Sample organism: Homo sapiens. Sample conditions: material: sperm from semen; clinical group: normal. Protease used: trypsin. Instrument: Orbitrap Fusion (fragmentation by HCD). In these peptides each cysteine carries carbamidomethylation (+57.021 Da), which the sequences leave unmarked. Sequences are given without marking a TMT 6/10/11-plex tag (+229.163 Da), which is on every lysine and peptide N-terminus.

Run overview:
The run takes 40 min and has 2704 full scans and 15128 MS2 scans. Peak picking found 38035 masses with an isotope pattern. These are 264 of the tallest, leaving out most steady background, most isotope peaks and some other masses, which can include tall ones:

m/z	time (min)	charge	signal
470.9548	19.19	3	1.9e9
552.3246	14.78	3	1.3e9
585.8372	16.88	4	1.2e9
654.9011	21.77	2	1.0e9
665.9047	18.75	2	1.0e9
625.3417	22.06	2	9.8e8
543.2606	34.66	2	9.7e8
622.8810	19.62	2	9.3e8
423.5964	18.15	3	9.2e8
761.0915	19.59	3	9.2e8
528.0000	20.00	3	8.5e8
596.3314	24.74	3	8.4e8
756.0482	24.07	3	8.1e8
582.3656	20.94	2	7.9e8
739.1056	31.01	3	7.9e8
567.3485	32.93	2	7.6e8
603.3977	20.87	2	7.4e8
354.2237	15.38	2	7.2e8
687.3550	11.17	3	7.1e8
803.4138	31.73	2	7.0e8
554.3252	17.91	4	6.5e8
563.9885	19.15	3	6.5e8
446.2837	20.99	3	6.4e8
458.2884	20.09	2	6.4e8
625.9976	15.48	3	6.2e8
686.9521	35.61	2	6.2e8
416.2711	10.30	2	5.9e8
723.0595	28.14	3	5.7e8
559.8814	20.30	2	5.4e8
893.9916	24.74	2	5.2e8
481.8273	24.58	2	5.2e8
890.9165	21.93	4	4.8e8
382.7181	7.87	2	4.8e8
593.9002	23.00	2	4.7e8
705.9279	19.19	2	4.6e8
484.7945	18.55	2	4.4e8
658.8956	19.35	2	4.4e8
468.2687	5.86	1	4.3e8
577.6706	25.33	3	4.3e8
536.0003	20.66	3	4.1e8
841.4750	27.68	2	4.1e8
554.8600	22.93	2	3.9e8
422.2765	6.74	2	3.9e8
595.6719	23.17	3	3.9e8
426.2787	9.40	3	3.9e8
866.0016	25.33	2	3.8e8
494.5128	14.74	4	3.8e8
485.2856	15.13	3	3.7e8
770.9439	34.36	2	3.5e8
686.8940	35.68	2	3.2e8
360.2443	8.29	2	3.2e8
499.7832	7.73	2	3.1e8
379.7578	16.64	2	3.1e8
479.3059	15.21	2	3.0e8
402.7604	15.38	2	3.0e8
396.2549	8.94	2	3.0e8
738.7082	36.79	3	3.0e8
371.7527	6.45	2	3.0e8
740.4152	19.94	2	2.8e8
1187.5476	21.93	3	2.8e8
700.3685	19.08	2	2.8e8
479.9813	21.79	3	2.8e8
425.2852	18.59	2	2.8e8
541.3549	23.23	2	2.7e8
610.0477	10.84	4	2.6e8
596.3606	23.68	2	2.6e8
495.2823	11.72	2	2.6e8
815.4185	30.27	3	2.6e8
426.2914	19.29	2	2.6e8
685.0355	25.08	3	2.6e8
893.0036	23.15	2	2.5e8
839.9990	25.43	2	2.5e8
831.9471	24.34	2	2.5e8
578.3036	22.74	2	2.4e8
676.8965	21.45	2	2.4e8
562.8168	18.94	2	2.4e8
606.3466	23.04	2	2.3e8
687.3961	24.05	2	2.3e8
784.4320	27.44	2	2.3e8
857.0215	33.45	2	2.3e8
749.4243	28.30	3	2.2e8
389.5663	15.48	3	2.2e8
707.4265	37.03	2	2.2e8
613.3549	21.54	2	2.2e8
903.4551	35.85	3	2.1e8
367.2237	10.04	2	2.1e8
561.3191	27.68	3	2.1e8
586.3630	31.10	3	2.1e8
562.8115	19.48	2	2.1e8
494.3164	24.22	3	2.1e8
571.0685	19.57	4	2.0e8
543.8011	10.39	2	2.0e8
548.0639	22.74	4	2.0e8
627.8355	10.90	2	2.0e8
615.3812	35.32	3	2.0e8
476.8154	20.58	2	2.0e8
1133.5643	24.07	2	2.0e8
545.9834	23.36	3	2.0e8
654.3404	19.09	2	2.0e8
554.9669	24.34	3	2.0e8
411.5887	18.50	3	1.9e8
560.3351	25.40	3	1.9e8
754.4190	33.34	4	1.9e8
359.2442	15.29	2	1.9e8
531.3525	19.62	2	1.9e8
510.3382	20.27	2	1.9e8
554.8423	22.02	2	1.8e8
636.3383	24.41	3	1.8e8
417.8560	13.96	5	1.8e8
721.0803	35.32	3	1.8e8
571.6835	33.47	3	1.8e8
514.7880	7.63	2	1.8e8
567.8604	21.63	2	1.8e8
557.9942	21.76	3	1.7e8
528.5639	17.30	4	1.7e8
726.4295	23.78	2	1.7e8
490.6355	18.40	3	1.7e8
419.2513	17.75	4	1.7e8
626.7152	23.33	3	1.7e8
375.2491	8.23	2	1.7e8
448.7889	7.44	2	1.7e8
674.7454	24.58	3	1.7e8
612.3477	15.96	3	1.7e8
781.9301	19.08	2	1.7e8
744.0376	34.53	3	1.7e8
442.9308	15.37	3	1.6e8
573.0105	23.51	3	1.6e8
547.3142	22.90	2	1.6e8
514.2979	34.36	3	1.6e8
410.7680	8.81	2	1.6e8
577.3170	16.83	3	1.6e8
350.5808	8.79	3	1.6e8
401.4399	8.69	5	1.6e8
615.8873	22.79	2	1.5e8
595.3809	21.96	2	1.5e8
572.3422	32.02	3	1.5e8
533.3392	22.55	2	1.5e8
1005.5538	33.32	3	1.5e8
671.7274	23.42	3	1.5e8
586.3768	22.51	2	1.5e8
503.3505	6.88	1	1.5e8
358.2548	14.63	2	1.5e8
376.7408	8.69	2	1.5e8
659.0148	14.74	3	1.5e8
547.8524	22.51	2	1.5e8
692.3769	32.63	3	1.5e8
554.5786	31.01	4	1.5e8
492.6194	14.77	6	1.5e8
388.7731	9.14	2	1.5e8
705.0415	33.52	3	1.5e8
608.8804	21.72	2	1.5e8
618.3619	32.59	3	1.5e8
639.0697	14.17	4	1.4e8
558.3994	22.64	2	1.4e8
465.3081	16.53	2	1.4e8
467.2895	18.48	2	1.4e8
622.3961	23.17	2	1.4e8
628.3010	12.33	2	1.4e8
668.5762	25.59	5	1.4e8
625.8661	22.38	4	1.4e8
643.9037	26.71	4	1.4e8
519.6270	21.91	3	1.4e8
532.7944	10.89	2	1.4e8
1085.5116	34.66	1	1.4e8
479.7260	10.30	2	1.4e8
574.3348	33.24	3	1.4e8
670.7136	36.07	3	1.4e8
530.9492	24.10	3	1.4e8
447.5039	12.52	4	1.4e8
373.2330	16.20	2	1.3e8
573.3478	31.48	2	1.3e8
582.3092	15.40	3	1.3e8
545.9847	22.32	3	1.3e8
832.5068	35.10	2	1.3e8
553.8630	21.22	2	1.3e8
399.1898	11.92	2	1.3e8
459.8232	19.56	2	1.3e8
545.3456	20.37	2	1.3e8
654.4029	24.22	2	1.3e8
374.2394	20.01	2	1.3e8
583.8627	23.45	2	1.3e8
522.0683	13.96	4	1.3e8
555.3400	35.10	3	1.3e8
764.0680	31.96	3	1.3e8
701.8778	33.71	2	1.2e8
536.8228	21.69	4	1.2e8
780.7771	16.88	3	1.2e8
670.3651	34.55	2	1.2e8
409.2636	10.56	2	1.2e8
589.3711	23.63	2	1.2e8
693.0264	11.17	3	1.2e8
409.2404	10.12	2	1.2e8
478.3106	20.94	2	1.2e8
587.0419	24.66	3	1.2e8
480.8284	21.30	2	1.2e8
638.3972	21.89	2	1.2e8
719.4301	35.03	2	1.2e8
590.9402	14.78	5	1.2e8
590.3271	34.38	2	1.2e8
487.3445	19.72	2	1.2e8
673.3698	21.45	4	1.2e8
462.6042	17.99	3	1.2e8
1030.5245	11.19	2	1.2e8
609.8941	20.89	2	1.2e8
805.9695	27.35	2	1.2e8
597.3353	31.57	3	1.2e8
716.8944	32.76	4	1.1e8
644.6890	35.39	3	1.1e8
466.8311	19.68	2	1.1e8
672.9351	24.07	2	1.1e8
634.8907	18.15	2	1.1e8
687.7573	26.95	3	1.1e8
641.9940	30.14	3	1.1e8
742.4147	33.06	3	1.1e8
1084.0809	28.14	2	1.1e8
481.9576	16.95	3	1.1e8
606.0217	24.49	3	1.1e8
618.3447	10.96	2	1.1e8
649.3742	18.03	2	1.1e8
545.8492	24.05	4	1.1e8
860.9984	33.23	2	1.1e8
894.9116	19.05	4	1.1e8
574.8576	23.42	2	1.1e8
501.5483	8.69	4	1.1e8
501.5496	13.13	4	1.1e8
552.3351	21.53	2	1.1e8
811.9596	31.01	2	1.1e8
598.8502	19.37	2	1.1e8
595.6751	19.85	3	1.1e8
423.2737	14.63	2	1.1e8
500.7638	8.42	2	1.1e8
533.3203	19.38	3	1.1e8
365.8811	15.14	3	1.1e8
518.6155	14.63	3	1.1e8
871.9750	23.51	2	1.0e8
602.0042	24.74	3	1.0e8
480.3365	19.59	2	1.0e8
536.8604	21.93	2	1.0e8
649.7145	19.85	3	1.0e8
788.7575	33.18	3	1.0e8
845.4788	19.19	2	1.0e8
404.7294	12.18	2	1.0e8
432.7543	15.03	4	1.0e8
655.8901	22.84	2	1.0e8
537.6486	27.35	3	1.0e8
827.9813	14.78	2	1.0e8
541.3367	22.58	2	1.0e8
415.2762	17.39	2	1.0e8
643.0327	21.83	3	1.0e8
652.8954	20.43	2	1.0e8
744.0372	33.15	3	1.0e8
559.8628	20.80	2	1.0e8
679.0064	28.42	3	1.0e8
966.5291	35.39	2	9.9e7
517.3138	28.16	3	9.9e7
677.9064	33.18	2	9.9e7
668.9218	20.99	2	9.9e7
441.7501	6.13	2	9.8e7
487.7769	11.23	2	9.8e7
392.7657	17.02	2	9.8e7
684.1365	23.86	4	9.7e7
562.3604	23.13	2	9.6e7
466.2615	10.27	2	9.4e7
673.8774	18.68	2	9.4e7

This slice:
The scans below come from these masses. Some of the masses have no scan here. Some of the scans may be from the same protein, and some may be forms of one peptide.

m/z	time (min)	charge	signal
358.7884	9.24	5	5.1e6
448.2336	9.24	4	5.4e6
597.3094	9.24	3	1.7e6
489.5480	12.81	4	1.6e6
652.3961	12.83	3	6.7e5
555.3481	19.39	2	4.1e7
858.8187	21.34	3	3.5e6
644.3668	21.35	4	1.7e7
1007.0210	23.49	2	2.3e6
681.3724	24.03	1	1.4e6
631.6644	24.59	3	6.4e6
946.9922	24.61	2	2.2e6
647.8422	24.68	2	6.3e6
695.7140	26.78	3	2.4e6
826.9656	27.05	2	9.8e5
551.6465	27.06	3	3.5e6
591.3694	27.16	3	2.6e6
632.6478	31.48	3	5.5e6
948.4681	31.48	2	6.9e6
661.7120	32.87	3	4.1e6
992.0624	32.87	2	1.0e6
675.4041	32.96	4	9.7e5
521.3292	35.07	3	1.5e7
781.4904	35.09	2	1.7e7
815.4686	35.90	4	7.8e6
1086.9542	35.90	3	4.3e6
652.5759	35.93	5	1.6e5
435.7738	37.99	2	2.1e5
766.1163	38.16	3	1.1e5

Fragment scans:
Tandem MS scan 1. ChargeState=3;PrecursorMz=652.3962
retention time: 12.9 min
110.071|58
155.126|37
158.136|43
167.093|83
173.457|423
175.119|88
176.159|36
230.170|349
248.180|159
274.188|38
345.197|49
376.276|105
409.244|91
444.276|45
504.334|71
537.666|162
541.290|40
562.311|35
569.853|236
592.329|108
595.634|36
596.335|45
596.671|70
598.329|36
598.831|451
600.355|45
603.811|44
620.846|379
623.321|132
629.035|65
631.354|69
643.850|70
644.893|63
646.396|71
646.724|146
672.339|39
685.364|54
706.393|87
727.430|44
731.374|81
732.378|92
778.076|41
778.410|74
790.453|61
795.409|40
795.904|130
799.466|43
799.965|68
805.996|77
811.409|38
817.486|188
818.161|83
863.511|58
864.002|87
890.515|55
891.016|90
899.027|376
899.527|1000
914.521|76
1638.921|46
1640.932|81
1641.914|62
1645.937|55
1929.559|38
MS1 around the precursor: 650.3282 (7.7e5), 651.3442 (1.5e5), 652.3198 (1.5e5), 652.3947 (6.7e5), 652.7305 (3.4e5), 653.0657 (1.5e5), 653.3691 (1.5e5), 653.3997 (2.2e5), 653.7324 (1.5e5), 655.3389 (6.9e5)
Likeliest peptide: DKDKNYQK 98%
Interpreted peaks: 376.276 [y1], 504.334 [y2], 569.853 [y5^2+], 805.996 [y7^2+], 537.666 [y7^3+], 345.197 [b1], 817.486 [b3], 409.244 [b3^2+], 644.893 [b5^2+], 790.453 [b7^2+], 799.466 [b3-H2O], 646.396 [prec-H2O^3+], 646.724 [prec-NH3^3+], 230.170 [tag ion]

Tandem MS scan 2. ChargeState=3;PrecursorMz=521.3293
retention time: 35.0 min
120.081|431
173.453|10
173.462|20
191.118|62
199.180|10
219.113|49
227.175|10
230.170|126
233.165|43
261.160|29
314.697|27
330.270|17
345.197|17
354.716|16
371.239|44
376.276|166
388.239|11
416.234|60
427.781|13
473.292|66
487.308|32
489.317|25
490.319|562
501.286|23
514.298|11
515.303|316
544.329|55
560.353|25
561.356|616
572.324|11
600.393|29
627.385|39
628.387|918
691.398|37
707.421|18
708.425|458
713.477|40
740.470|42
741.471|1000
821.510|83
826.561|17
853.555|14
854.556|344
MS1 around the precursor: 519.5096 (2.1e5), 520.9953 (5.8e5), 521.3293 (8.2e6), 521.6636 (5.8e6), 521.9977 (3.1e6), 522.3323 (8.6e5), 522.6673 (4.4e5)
Likeliest peptide: DAVLLLFANK 99%
Interpreted peaks: 376.276 [y1], 490.319 [y2], 561.356 [y3], 708.425 [y4], 354.716 [y4^2+], 821.510 [y5], 345.197 [b1], 416.234 [b2], 515.303 [b3], 628.387 [b4], 741.471 [b5], 854.556 [b6], 473.292 [y2-NH3], 544.329 [y3-NH3], 691.398 [y4-NH3], 388.239 [a2], 487.308 [a3], 600.393 [a4], 713.477 [a5], 826.561 [a6], 191.118 [int FA-CO], 199.180 [int LL-CO], 219.113 [int FA], 227.175 [int LL], 233.165 [int LF-CO], 261.160 [int LF], 120.081 [F immonium], 230.170 [tag ion]

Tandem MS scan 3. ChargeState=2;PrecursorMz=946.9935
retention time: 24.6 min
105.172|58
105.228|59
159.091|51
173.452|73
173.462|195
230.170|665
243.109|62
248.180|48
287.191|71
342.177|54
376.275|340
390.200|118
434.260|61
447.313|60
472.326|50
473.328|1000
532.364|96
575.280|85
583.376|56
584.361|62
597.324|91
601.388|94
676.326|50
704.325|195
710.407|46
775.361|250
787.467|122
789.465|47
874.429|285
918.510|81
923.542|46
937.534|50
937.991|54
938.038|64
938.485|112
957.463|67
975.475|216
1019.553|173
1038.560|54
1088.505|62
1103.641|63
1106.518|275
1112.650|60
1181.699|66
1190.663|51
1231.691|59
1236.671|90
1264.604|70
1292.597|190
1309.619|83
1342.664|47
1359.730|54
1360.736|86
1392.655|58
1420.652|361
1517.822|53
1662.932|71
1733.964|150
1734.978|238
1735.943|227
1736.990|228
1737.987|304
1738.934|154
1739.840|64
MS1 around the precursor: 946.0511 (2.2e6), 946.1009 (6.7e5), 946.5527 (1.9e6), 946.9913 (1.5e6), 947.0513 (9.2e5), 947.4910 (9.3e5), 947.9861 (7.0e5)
Likeliest peptide: CGQEAVTMWQPK 99%
Interpreted peaks: 376.275 [y1], 473.328 [y2], 601.388 [y3], 787.467 [y4], 918.510 [y5], 1019.553 [y6], 390.200 [b1], 575.280 [b3], 704.325 [b4], 775.361 [b5], 874.429 [b6], 975.475 [b7], 1106.518 [b8], 1292.597 [b9], 1420.652 [b10], 583.376 [y3-H2O], 584.361 [y3-NH3], 957.463 [b7-H2O], 1088.505 [b8-H2O], 676.326 [a4], 1264.604 [a9], 1392.655 [a10], 937.991 [prec-H2O^2+], 938.485 [prec-NH3^2+], 159.091 [W immonium], 230.170 [tag ion]

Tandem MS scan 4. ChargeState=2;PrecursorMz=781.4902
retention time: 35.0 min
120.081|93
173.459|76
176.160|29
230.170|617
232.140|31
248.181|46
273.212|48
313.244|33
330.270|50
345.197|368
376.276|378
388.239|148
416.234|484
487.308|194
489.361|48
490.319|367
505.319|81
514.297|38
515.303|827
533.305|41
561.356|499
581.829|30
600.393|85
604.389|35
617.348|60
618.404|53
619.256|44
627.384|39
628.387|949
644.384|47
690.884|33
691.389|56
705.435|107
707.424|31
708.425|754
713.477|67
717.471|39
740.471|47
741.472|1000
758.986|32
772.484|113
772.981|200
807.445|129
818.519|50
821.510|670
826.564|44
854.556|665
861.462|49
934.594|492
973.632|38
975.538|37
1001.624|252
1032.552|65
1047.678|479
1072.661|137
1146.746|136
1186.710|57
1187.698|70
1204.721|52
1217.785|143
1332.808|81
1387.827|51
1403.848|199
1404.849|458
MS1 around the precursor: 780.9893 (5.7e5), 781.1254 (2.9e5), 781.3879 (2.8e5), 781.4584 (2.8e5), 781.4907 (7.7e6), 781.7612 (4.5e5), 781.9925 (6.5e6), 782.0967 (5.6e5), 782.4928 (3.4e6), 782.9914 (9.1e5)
Same neutral mass as scan 2, at another charge and at about the same time. Shared peaks include that scan's b4, b5, b6, y1, y2, y3, y4 and y5.
Likeliest peptide: DAVLLLFANK 99%
Interpreted peaks: 376.276 [y1], 490.319 [y2], 561.356 [y3], 708.425 [y4], 821.510 [y5], 934.594 [y6], 1047.678 [y7], 1146.746 [y8], 1217.785 [y9], 345.197 [b1], 416.234 [b2], 515.303 [b3], 628.387 [b4], 741.472 [b5], 854.556 [b6], 1001.624 [b7], 1072.661 [b8], 1186.710 [b9], 388.239 [a2], 487.308 [a3], 600.393 [a4], 713.477 [a5], 826.564 [a6], 973.632 [a7], 772.484 [prec-H2O^2+], 772.981 [prec-NH3^2+], 120.081 [F immonium], 230.170 [tag ion]

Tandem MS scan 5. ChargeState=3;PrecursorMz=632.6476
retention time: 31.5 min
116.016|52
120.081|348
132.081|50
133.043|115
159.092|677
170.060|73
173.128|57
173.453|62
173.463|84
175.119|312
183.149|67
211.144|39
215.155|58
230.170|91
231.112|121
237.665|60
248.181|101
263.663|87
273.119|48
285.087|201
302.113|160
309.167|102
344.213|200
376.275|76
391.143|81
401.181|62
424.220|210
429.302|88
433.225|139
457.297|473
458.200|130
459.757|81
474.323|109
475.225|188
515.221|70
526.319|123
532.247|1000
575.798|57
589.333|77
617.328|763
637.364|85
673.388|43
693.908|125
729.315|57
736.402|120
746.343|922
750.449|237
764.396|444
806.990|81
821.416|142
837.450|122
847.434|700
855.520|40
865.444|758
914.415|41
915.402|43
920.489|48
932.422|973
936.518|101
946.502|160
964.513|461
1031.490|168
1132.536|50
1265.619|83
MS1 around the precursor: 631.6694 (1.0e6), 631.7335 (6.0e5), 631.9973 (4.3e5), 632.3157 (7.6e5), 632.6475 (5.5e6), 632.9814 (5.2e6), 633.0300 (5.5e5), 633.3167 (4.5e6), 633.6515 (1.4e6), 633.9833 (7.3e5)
Likeliest peptide: NICFTVWDVGGQDR 99%
Interpreted peaks: 175.119 [y1], 475.225 [y4], 532.247 [y5], 746.343 [y7], 932.422 [y8], 1031.490 [y9], 1132.536 [y10], 344.213 [b1], 457.297 [b2], 617.328 [b3], 764.396 [b4], 865.444 [b5], 964.513 [b6], 1265.619 [b8], 273.119 [y2-NH3], 401.181 [y3-NH3], 458.200 [y4-NH3], 515.221 [y5-NH3], 729.315 [y7-NH3], 914.415 [y8-H2O], 915.402 [y8-NH3], 847.434 [b5-H2O], 946.502 [b6-H2O], 429.302 [a2], 589.333 [a3], 736.402 [a4], 837.450 [a5], 936.518 [a6], 302.113 [int WD], 120.081 [F immonium], 133.043 [C(cam) immonium], 159.092 [W immonium], 230.170 [tag ion]

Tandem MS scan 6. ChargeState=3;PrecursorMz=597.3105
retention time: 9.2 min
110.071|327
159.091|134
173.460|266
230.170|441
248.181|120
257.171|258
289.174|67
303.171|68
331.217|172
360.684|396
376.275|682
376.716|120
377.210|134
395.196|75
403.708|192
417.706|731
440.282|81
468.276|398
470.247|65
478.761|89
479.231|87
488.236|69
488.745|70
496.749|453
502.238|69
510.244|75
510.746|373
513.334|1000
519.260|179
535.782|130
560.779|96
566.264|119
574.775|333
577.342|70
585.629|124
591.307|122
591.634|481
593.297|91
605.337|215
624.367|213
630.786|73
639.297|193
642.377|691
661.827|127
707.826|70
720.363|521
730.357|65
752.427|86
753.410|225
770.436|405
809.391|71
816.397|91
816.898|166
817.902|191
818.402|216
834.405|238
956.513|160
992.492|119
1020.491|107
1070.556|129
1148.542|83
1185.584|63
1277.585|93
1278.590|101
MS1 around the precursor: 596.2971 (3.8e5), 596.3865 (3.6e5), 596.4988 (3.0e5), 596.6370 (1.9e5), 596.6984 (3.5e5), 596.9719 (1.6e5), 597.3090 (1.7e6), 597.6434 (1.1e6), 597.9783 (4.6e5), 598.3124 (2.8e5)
Likeliest peptide: THHDNWQEHK 99%
Interpreted peaks: 376.275 [y1], 513.334 [y2], 257.171 [y2^2+], 642.377 [y3], 770.436 [y4], 956.513 [y5], 478.761 [y5^2+], 1070.556 [y6], 535.782 [y6^2+], 1185.584 [y7], 593.297 [y7^2+], 661.827 [y8^2+], 730.357 [y9^2+], 331.217 [b1], 468.276 [b2], 605.337 [b3], 303.171 [b3^2+], 720.363 [b4], 360.684 [b4^2+], 834.405 [b5], 417.706 [b5^2+], 1020.491 [b6], 510.746 [b6^2+], 1148.542 [b7], 574.775 [b7^2+], 1277.585 [b8], 639.297 [b8^2+], 707.826 [b9^2+], 624.367 [y3-H2O], 752.427 [y4-H2O], 753.410 [y4-NH3], 376.716 [y4-H2O^2+], 377.210 [y4-NH3^2+], 470.247 [y5-NH3^2+], 816.397 [b5-H2O], 502.238 [b6-NH3^2+], 566.264 [b7-NH3^2+], 630.786 [b8-NH3^2+], 440.282 [a2], 577.342 [a3], 992.492 [a6], 591.307 [prec-H2O^3+], 591.634 [prec-NH3^3+], 110.071 [H immonium], 159.091 [W immonium], 230.170 [tag ion], 1278.590 [b8 iso1]

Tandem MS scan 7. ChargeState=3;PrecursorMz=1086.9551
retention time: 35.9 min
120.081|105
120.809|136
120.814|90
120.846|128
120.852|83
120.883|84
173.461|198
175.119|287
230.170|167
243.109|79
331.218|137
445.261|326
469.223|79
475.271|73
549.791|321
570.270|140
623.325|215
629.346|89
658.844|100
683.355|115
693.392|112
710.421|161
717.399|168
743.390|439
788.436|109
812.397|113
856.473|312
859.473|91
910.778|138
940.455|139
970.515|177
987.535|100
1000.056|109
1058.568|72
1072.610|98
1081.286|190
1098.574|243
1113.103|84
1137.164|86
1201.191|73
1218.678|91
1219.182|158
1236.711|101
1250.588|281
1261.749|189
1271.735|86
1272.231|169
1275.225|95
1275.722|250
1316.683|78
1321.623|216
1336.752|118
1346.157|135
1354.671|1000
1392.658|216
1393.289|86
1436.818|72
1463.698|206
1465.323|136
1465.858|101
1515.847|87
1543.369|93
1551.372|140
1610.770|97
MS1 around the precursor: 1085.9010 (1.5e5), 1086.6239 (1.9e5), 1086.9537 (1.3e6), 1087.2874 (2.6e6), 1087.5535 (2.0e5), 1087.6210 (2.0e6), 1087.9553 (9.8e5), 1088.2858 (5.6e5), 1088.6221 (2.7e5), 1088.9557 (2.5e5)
Likeliest peptide: TGSLEAAQALQNLALMRPELVIPPVLER 90%
Interpreted peaks: 175.119 [y1], 710.421 [y6], 1261.749 [y11], 1271.735 [y23^2+], 331.218 [b1], 475.271 [b3], 717.399 [b5], 788.436 [b6], 859.473 [b7], 987.535 [b8], 1058.568 [b9], 1218.678 [b21^2+], 1275.225 [b22^2+], 693.392 [y6-NH3], 1081.286 [prec-NH3^3+], 230.170 [tag ion], 1219.182 [b21^2+ iso1], 1272.231 [y23^2+ iso1], 1275.722 [b22^2+ iso1]

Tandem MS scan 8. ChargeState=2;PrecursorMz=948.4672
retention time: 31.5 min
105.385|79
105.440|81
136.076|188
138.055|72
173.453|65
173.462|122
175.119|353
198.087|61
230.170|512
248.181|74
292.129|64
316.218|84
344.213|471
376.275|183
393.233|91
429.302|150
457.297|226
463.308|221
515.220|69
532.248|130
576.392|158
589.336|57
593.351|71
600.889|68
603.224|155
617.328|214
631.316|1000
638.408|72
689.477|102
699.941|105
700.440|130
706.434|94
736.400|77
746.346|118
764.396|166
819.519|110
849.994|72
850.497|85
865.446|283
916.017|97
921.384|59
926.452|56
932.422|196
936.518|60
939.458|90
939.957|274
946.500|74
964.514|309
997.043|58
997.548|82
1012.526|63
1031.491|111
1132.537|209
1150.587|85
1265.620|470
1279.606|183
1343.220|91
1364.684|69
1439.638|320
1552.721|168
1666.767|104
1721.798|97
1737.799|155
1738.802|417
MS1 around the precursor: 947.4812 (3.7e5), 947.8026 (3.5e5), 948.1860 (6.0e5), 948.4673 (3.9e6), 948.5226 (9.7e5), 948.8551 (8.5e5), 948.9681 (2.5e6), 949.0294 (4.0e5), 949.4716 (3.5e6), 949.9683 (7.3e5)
The same neutral mass as scan 5, in a different charge state and at about the same time. Recurring here: scan 5's b6, b8, y1, y5, y7, y8, y9 and y10.
Likeliest peptide: NICFTVWDVGGQDR 99%
Interpreted peaks: 175.119 [y1], 532.248 [y5], 631.316 [y6], 746.346 [y7], 932.422 [y8], 1031.491 [y9], 1132.537 [y10], 1279.606 [y11], 1439.638 [y12], 1552.721 [y13], 344.213 [b1], 457.297 [b2], 617.328 [b3], 764.396 [b4], 865.446 [b5], 964.514 [b6], 1150.587 [b7], 1265.620 [b8], 1364.684 [b9], 515.220 [y5-NH3], 946.500 [b6-H2O], 316.218 [a1], 429.302 [a2], 589.336 [a3], 736.400 [a4], 936.518 [a6], 939.458 [prec-H2O^2+], 939.957 [prec-NH3^2+], 230.170 [tag ion]

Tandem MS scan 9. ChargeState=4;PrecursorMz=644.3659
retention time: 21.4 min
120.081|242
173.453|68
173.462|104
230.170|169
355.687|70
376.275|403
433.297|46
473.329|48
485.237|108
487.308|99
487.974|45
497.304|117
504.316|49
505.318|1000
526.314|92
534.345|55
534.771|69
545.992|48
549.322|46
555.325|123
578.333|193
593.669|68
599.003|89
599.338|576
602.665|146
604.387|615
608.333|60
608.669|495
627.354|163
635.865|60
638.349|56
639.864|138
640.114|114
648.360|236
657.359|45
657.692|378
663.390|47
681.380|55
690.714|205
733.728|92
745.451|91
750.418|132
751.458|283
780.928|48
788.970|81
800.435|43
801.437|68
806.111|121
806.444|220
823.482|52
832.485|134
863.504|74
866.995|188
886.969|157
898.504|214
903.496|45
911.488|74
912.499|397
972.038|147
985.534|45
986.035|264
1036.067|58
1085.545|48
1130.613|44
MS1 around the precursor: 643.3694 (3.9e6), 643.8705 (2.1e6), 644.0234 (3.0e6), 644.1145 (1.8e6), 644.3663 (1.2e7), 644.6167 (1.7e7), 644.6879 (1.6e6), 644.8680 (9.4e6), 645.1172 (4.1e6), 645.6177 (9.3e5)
Likeliest peptide: TKKEWESSCFVEK 99%
Interpreted peaks: 376.275 [y1], 505.318 [y2], 604.387 [y3], 751.458 [y4], 911.488 [y5], 1085.545 [y7], 745.451 [b6^2+], 497.304 [b6^3+], 788.970 [b7^2+], 526.314 [b7^3+], 832.485 [b8^2+], 555.325 [b8^3+], 912.499 [b9^2+], 608.669 [b9^3+], 986.035 [b10^2+], 657.692 [b10^3+], 690.714 [b11^3+], 733.728 [b12^3+], 487.308 [y2-H2O], 823.482 [b8-H2O^2+], 903.496 [b9-H2O^2+], 639.864 [prec-H2O^4+], 640.114 [prec-NH3^4+], 120.081 [F immonium], 230.170 [tag ion]

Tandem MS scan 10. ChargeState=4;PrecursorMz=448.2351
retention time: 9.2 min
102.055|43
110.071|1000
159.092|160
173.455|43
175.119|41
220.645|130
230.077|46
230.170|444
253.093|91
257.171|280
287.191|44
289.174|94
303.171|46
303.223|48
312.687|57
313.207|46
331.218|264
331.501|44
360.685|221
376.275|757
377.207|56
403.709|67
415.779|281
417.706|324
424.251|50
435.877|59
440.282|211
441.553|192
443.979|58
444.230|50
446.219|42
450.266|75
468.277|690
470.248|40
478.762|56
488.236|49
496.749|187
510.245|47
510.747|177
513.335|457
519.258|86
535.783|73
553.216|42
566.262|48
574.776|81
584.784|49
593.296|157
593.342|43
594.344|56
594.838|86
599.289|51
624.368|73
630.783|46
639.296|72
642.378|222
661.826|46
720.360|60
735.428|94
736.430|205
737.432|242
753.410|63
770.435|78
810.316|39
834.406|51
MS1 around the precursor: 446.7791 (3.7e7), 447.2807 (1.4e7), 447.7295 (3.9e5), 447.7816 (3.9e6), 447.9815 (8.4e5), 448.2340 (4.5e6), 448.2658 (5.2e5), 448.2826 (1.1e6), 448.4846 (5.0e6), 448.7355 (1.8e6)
The same neutral mass as scan 6, in a different charge state and at about the same time. Recurring here: scan 6's y2, y2^2+, y3, y4, y5^2+, y6^2+, y7^2+ and y8^2+.
Likeliest peptide: THHDNWQEHK 99%
Interpreted peaks: 376.275 [y1], 513.335 [y2], 257.171 [y2^2+], 642.378 [y3], 770.435 [y4], 478.762 [y5^2+], 535.783 [y6^2+], 593.296 [y7^2+], 661.826 [y8^2+], 441.553 [y8^3+], 331.218 [b1], 468.277 [b2], 303.171 [b3^2+], 720.360 [b4], 360.685 [b4^2+], 834.406 [b5], 417.706 [b5^2+], 510.747 [b6^2+], 574.776 [b7^2+], 639.296 [b8^2+], 624.368 [y3-H2O], 312.687 [y3-H2O^2+], 753.410 [y4-NH3], 377.207 [y4-NH3^2+], 470.248 [y5-NH3^2+], 584.784 [y7-NH3^2+], 450.266 [b2-H2O], 566.262 [b7-NH3^2+], 630.783 [b8-NH3^2+], 303.223 [a1], 440.282 [a2], 443.979 [prec-NH3^4+], 230.077 [int DN], 253.093 [int HD], 553.216 [int HDNW], 102.055 [E immonium], 110.071 [H immonium], 159.092 [W immonium], 230.170 [tag ion], 444.230 [prec-NH3^4+ iso1]

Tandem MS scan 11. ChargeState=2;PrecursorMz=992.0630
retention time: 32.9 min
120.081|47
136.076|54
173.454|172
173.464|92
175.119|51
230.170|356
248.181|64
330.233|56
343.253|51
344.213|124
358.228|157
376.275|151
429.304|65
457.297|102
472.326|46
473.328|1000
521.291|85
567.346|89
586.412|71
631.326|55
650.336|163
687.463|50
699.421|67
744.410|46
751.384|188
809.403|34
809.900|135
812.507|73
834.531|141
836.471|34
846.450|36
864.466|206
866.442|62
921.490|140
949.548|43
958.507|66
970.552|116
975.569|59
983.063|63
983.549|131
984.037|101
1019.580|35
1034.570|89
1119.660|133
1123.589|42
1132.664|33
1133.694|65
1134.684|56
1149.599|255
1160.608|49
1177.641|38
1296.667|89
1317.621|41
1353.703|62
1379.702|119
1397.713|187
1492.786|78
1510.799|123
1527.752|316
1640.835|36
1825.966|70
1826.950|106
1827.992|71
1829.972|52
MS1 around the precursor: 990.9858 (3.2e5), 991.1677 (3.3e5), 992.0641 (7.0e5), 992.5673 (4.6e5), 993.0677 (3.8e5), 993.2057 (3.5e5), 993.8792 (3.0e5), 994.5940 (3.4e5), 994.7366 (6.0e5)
Likeliest peptide: QYETIGLDFTIPK 99%
Interpreted peaks: 376.275 [y1], 473.328 [y2], 586.412 [y3], 687.463 [y4], 834.531 [y5], 949.548 [y6], 1119.660 [y8], 358.228 [b1], 521.291 [b2], 650.336 [b3], 751.384 [b4], 864.466 [b5], 921.490 [b6], 1034.570 [b7], 1149.599 [b8], 1296.667 [b9], 1397.713 [b10], 1510.799 [b11], 846.450 [b5-H2O], 1379.702 [b10-H2O], 1492.786 [b11-H2O], 330.233 [a1], 836.471 [a5], 983.063 [prec-H2O^2+], 983.549 [prec-NH3^2+], 120.081 [F immonium], 136.076 [Y immonium], 230.170 [tag ion]

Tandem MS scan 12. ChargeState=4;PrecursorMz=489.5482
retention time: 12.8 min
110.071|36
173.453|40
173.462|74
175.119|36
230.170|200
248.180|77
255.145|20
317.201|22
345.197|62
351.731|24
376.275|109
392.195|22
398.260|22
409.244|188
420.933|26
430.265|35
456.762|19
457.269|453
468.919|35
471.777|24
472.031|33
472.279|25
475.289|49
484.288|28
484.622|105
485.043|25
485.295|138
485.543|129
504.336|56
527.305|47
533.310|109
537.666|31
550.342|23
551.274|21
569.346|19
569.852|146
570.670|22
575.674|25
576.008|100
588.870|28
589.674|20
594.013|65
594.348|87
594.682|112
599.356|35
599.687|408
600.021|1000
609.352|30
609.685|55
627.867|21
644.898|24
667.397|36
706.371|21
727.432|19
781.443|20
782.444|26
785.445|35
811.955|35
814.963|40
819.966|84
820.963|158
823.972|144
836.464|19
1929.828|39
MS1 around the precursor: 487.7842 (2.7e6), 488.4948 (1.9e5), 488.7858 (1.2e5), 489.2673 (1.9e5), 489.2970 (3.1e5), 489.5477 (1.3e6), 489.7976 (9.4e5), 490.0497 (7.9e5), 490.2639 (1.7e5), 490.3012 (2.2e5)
Same neutral mass as scan 1, at another charge and at about the same time. The peaks in common include that scan's b1, b3^2+, b5^2+, y1, y2, y5^2+ and y7^3+.
Likeliest peptide: DKDKNYQK 99%
Interpreted peaks: 376.275 [y1], 504.336 [y2], 667.397 [y3], 781.443 [y4], 569.852 [y5^2+], 537.666 [y7^3+], 345.197 [b1], 351.731 [b2^2+], 409.244 [b3^2+], 644.898 [b5^2+], 430.265 [b5^3+], 484.622 [b6^3+], 527.305 [b7^3+], 317.201 [a1], 485.043 [prec-H2O^4+], 485.295 [prec-NH3^4+], 230.170 [tag ion], 485.543 [prec-NH3^4+ iso1]

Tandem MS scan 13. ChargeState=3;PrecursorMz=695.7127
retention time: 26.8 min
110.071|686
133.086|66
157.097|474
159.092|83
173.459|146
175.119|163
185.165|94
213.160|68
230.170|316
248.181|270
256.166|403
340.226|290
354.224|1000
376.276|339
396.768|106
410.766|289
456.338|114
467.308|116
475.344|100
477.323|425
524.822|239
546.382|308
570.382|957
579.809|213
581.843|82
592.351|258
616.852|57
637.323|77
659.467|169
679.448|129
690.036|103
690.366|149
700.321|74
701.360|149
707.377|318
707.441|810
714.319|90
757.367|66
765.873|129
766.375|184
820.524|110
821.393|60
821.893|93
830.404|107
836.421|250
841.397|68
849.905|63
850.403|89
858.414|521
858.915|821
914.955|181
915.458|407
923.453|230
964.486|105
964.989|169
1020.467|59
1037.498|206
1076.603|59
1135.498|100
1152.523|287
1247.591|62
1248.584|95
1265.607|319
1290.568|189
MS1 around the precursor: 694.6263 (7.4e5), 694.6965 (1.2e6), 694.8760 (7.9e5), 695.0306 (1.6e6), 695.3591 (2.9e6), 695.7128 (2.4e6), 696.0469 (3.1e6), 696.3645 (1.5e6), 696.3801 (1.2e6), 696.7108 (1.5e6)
Likeliest peptide: LLNHILDNSEDDTK 99%
Interpreted peaks: 376.276 [y1], 477.323 [y2], 592.351 [y3], 707.377 [y4], 836.421 [y5], 923.453 [y6], 1037.498 [y7], 1152.523 [y8], 1265.607 [y9], 456.338 [b2], 570.382 [b3], 707.441 [b4], 354.224 [b4^2+], 820.524 [b5], 410.766 [b5^2+], 467.308 [b6^2+], 524.822 [b7^2+], 581.843 [b8^2+], 1020.467 [y7-NH3], 1135.498 [y8-NH3], 1247.591 [y9-H2O], 1248.584 [y9-NH3], 616.852 [b9-NH3^2+], 679.448 [a4], 690.036 [prec-NH3^3+], 110.071 [H immonium], 230.170 [tag ion], 690.366 [prec-NH3^3+ iso1]

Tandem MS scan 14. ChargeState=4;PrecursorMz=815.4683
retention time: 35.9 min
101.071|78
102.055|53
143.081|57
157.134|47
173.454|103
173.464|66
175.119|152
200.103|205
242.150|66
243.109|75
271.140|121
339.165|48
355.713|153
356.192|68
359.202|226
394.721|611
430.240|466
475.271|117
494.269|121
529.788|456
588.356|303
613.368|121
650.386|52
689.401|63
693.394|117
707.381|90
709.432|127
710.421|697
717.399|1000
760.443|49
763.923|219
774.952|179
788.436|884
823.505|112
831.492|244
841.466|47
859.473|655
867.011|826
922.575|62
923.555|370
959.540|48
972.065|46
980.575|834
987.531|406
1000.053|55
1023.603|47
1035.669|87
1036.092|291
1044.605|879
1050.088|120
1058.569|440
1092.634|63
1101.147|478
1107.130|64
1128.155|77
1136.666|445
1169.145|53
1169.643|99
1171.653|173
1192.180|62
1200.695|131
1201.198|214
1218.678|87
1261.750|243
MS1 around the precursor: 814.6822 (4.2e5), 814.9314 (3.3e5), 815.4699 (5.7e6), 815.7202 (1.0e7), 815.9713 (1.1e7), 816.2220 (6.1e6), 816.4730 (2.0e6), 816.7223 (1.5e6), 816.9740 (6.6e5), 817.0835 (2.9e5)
The same neutral mass as scan 7, at another charge and at about the same time. Recurring here: scan 7's b6, b7, b8, b9, b21^2+, y1, y6 and y11.
Likeliest peptide: TGSLEAAQALQNLALMRPELVIPPVLER 99%
Interpreted peaks: 175.119 [y1], 613.368 [y5], 710.421 [y6], 355.713 [y6^2+], 823.505 [y7], 922.575 [y8], 1261.750 [y11], 709.432 [y12^2+], 774.952 [y13^2+], 831.492 [y14^2+], 867.011 [y15^2+], 923.555 [y16^2+], 980.575 [y17^2+], 1044.605 [y18^2+], 1101.147 [y19^2+], 1136.666 [y20^2+], 1200.695 [y21^2+], 475.271 [b3], 588.356 [b4], 717.399 [b5], 788.436 [b6], 859.473 [b7], 987.531 [b8], 1058.569 [b9], 1171.653 [b10], 1169.145 [b20^2+], 1218.678 [b21^2+], 693.394 [y6-NH3], 972.065 [y17-NH3^2+], 1036.092 [y18-NH3^2+], 1092.634 [y19-NH3^2+], 1128.155 [y20-NH3^2+], 1192.180 [y21-NH3^2+], 841.466 [b7-H2O], 689.401 [a5], 760.443 [a6], 959.540 [a8], 143.081 [int AA], 200.103 [int AQ], 242.150 [int LQ], 243.109 [int QN], 271.140 [int AAQ], 356.192 [int LQN], 101.071 [Q immonium], 102.055 [E immonium], 1169.643 [b20^2+ iso1], 1201.198 [y21^2+ iso1]

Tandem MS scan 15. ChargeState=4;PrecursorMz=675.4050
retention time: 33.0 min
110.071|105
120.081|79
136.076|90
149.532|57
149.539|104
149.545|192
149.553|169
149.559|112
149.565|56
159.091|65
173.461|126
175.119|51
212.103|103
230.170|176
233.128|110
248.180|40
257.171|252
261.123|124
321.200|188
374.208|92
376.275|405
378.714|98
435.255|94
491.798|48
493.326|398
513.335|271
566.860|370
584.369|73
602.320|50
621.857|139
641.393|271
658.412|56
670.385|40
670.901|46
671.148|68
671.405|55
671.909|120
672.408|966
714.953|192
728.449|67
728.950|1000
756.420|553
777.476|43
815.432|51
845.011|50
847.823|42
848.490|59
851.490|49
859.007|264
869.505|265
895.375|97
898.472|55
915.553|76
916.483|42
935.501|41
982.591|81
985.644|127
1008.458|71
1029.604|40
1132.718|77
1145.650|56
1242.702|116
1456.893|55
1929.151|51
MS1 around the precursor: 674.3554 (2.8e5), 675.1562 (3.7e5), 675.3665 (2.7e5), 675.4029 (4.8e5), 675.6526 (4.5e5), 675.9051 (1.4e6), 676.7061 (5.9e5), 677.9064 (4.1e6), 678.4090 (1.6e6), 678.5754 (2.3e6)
Likeliest peptide: KLGLDFPNLPYLIDGAHK 99%
Interpreted peaks: 376.275 [y1], 513.335 [y2], 257.171 [y2^2+], 584.369 [y3], 641.393 [y4], 321.200 [y4^2+], 756.420 [y5], 378.714 [y5^2+], 869.505 [y6], 435.255 [y6^2+], 982.591 [y7], 491.798 [y7^2+], 1145.650 [y8], 1242.702 [y9], 621.857 [y9^2+], 985.644 [b5], 493.326 [b5^2+], 1132.718 [b6], 566.860 [b6^2+], 672.408 [b8^2+], 1456.893 [b9], 728.950 [b9^2+], 777.476 [b10^2+], 859.007 [b11^2+], 915.553 [b12^2+], 1029.604 [b14^2+], 851.490 [y6-H2O], 670.901 [prec-H2O^4+], 671.148 [prec-NH3^4+], 212.103 [int PN], 233.128 [int PY-CO], 261.123 [int PY], 374.208 [int LPY], 602.320 [int PYLID], 110.071 [H immonium], 120.081 [F immonium], 136.076 [Y immonium], 230.170 [tag ion], 671.405 [prec-NH3^4+ iso1]

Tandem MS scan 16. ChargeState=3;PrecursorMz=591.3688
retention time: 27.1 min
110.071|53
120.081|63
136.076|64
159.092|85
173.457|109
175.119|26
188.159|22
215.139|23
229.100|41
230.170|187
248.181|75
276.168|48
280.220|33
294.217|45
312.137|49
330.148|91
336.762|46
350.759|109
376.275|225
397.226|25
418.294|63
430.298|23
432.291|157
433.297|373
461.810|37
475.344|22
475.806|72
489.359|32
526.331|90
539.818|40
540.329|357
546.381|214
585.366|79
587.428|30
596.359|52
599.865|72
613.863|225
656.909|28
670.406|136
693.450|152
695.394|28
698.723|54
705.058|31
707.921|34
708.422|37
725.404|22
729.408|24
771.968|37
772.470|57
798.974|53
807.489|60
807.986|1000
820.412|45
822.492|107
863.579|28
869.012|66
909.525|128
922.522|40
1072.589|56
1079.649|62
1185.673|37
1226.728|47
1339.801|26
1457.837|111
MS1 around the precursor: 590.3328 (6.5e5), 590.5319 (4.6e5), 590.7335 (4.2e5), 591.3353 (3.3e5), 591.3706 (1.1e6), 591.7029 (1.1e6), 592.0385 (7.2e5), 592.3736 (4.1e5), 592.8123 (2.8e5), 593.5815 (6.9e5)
Likeliest peptide: KLYSEFLGK 99%
Interpreted peaks: 376.275 [y1], 433.297 [y2], 546.381 [y3], 693.450 [y4], 822.492 [y5], 909.525 [y6], 1072.589 [y7], 1185.673 [y8], 587.428 [b1], 294.217 [b1^2+], 350.759 [b2^2+], 863.579 [b3], 432.291 [b3^2+], 475.806 [b4^2+], 1079.649 [b5], 540.329 [b5^2+], 1226.728 [b6], 613.863 [b6^2+], 1339.801 [b7], 670.406 [b7^2+], 585.366 [prec-H2O^3+], 120.081 [F immonium], 136.076 [Y immonium], 230.170 [tag ion]

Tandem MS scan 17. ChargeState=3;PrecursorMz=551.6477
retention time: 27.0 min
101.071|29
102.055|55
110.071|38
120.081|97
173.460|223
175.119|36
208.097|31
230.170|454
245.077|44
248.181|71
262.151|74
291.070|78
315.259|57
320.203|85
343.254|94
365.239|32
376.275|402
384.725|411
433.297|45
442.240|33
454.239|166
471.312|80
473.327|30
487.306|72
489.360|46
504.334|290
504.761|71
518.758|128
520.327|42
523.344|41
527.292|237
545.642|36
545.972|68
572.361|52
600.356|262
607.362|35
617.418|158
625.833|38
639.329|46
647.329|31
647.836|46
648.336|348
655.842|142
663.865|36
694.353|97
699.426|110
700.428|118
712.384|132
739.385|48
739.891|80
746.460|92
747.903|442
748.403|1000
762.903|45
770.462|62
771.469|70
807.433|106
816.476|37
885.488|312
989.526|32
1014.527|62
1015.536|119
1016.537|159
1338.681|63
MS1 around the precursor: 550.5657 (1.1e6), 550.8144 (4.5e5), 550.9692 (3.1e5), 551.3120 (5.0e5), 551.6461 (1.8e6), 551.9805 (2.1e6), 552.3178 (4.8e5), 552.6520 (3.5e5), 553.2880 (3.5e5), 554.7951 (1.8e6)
Likeliest peptide: IQEVADELQK with a sodium ion in place of a proton (+21.982 Da) (unlocalised) 90%
Interpreted peaks: 376.275 [y1], 504.334 [y2], 617.418 [y3], 384.725 [y4^2+], 442.240 [y5^2+], 527.292 [y7^2+], 655.842 [y9^2+], 343.254 [b1], 471.312 [b2], 600.356 [b3], 699.426 [b4], 770.462 [b5], 885.488 [b6], 487.306 [y2-NH3], 647.329 [y9-NH3^2+], 315.259 [a1], 572.361 [a3], 545.642 [prec-H2O^3+], 545.972 [prec-NH3^3+], 101.071 [Q immonium], 102.055 [E immonium], 230.170 [tag ion], 647.836 [y9-NH3^2+ iso1]

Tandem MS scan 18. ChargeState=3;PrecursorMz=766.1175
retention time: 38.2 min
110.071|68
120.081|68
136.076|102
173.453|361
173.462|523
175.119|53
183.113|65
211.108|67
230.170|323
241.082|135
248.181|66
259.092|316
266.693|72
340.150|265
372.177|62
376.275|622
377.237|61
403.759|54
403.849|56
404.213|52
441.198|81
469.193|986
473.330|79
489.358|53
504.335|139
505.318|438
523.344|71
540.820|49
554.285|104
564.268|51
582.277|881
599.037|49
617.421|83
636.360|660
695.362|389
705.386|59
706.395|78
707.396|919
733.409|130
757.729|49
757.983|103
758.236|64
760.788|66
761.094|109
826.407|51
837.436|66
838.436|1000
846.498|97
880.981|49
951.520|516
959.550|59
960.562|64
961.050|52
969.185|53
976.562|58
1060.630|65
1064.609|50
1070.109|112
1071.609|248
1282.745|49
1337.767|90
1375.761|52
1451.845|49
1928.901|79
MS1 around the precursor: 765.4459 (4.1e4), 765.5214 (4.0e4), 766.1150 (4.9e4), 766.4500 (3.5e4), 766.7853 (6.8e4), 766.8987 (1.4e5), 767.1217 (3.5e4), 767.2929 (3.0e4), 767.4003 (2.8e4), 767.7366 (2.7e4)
Likeliest peptide: FVEQLITFLSLEDRK 90%
Interpreted peaks: 376.275 [y1], 266.693 [y2^2+], 976.562 [y6], 1337.767 [y9], 960.562 [y14^2+], 377.237 [b1], 733.409 [b4], 846.498 [b5], 1060.630 [b7], 961.050 [b14^2+], 959.550 [y6-NH3], 120.081 [F immonium], 230.170 [tag ion]

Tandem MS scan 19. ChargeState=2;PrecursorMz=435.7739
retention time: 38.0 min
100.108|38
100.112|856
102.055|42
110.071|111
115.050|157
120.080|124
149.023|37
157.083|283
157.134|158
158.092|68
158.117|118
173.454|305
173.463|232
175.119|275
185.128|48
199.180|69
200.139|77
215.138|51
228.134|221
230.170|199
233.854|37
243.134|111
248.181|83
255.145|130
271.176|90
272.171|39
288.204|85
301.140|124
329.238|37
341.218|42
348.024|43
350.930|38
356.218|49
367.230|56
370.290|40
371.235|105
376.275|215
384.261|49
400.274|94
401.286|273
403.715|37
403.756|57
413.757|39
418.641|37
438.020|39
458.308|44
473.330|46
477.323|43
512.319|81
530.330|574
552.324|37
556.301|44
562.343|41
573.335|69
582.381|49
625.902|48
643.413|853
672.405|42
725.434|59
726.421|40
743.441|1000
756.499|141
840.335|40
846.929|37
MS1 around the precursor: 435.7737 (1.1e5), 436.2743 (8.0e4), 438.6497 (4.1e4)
Likeliest peptide: no reliable match

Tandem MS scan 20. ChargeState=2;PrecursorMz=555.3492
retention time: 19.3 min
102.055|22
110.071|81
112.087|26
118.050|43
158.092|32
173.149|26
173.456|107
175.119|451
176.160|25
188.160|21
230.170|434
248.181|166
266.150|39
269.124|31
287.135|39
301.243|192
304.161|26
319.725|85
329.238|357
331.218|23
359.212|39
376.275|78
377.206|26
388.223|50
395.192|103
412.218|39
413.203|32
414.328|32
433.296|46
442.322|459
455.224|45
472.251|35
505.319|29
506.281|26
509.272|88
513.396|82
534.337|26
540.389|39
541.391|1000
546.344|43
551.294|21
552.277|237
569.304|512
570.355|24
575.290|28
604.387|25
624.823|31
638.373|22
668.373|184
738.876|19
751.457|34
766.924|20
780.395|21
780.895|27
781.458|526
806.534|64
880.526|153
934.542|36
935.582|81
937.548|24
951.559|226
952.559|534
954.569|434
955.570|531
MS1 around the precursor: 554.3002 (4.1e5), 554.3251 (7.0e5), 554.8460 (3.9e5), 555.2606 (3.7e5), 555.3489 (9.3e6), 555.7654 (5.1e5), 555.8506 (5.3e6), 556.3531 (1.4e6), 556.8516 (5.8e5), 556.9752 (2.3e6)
Likeliest peptide: VLVPPAER 99%
Interpreted peaks: 175.119 [y1], 304.161 [y2], 472.251 [y4], 569.304 [y5], 668.373 [y6], 781.458 [y7], 329.238 [b1], 442.322 [b2], 541.391 [b3], 806.534 [b6], 935.582 [b7], 158.092 [y1-NH3], 287.135 [y2-NH3], 455.224 [y4-NH3], 551.294 [y5-H2O], 552.277 [y5-NH3], 301.243 [a1], 414.328 [a2], 513.396 [a3], 546.344 [prec-H2O^2+], 266.150 [int PPA], 395.192 [int PPAE], 102.055 [E immonium], 112.087 [R-NH3 immonium], 230.170 [tag ion]

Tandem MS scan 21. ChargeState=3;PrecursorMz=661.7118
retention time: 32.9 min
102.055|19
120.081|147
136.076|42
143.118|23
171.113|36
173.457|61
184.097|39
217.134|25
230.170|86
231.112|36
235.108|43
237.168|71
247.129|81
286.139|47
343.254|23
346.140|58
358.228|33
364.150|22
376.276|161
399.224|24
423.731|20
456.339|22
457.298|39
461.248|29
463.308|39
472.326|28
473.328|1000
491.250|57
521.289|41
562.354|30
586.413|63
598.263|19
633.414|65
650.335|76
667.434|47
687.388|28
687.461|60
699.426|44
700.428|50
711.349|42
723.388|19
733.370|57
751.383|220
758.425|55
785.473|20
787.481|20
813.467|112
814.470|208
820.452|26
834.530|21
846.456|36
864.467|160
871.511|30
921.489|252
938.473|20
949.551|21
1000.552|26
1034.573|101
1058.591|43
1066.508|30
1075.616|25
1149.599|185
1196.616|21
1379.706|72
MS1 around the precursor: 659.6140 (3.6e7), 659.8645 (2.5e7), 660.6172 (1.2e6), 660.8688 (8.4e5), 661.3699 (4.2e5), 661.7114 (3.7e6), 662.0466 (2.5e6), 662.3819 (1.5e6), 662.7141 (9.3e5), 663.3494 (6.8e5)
Same neutral mass as scan 11, at another charge and at about the same time. The peaks in common include scan 11's b7, b8, y1, y2, y3, y4, y5 and y6.
Likeliest peptide: QYETIGLDFTIPK 99%
Interpreted peaks: 376.276 [y1], 473.328 [y2], 237.168 [y2^2+], 586.413 [y3], 687.461 [y4], 834.530 [y5], 949.551 [y6], 358.228 [b1], 521.289 [b2], 650.335 [b3], 751.383 [b4], 864.467 [b5], 921.489 [b6], 1034.573 [b7], 1149.599 [b8], 733.370 [b4-H2O], 846.456 [b5-H2O], 1379.706 [b10-H2O], 723.388 [a4], 143.118 [int IG-CO], 171.113 [int IG], 286.139 [int GLD], 346.140 [int DFT-H2O], 364.150 [int DFT], 399.224 [int IGLD], 102.055 [E immonium], 120.081 [F immonium], 136.076 [Y immonium], 230.170 [tag ion]

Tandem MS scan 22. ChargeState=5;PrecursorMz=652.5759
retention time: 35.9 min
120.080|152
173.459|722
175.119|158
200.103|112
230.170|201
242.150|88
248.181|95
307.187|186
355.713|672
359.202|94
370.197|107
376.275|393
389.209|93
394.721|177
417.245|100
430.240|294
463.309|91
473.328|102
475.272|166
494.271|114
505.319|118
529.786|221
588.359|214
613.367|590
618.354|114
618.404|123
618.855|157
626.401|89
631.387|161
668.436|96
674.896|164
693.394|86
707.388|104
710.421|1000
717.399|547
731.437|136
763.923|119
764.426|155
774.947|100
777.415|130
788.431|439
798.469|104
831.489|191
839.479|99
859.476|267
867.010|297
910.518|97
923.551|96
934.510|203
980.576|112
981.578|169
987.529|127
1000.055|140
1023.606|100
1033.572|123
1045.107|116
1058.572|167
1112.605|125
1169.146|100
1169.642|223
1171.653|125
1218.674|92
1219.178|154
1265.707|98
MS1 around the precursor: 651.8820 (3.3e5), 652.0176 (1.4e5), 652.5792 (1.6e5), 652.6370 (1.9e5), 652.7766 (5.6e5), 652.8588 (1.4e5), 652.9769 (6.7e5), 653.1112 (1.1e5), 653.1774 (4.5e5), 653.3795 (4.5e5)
Same neutral mass as scan 7, in a different charge state and at about the same time. Recurring here: that scan's b5, b6, b7, b8, b9, b21^2+, y1 and y6.
Likeliest peptide: TGSLEAAQALQNLALMRPELVIPPVLER 99%
Interpreted peaks: 175.119 [y1], 417.245 [y3], 613.367 [y5], 307.187 [y5^2+], 710.421 [y6], 355.713 [y6^2+], 631.387 [y11^2+], 774.947 [y13^2+], 831.489 [y14^2+], 867.010 [y15^2+], 923.551 [y16^2+], 980.576 [y17^2+], 475.272 [b3], 588.359 [b4], 717.399 [b5], 788.431 [b6], 859.476 [b7], 987.529 [b8], 1058.572 [b9], 1171.653 [b10], 1112.605 [b19^2+], 1169.146 [b20^2+], 1218.674 [b21^2+], 693.394 [y6-NH3], 200.103 [int AQ], 242.150 [int LQ], 230.170 [tag ion], 1169.642 [b20^2+ iso1], 1219.178 [b21^2+ iso1]

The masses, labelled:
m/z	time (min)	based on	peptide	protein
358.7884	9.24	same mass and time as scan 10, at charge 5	THHDNWQEHK	PSME4
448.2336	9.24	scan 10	THHDNWQEHK	PSME4
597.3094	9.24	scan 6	THHDNWQEHK	PSME4
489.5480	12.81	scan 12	DKDKNYQK	BLMH
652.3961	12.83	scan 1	DKDKNYQK	BLMH
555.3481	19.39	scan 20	VLVPPAER	TEKTL1
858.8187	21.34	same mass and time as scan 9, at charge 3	TKKEWESSCFVEK	PSME4
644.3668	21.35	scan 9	TKKEWESSCFVEK	PSME4
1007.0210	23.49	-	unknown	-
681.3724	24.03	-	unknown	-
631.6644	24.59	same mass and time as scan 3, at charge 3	CGQEAVTMWQPK	TEKTL1
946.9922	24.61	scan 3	CGQEAVTMWQPK	TEKTL1
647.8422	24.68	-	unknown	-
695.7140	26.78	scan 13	LLNHILDNSEDDTK	PSME4
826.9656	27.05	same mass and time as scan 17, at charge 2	IQEVADELQK plus a sodium ion in place of a proton (+21.982 Da), site not determined	ARF4
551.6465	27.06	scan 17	IQEVADELQK and a sodium ion in place of a proton (+21.982 Da), position not fixed by the fragments	ARF4
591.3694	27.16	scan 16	KLYSEFLGK	GSTM1 (or a close relative)
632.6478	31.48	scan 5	NICFTVWDVGGQDR	ARF4
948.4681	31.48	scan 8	NICFTVWDVGGQDR	ARF4
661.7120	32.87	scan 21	QYETIGLDFTIPK	PSME4
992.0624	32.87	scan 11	QYETIGLDFTIPK	PSME4
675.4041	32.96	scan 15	KLGLDFPNLPYLIDGAHK	GSTM1 (or a close relative)
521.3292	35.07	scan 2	DAVLLLFANK	ARF4
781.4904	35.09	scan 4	DAVLLLFANK	ARF4
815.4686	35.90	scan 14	TGSLEAAQALQNLALMRPELVIPPVLER	PSME4
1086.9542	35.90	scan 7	TGSLEAAQALQNLALMRPELVIPPVLER	PSME4
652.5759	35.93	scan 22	TGSLEAAQALQNLALMRPELVIPPVLER	PSME4
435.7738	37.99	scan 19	unknown	-
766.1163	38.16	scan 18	FVEQLITFLSLEDRK	PSME4

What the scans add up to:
- Scans 2, 4, 5, 8 and 17: 3 peptides of ADP-ribosylation factor 4 (ARF4, P18085). These scans cover residues 60-73, 100-109 and 118-127 of its 180 residues.
- Scans 3 and 20: 2 peptides of Tektin-like protein 1 (TEKTL1, Q8IYK2). These scans cover residues 3-10 and 39-50 of its 499 residues.
- Scans 6, 7, 9, 10, 11, 13, 14, 18, 21 and 22: 6 peptides of Proteasome activator complex subunit 4 (PSME4, Q14997). These scans cover residues 412-439, 875-888, 1086-1098, 1259-1271, 1318-1332 and 1812-1821 of its 1843 residues.
- Scans 15 and 16: 2 peptides of Glutathione S-transferase Mu 1 (GSTM1, P09488). These scans cover residues 52-69 and 136-144 of its 218 residues. Each could also come from a close relative.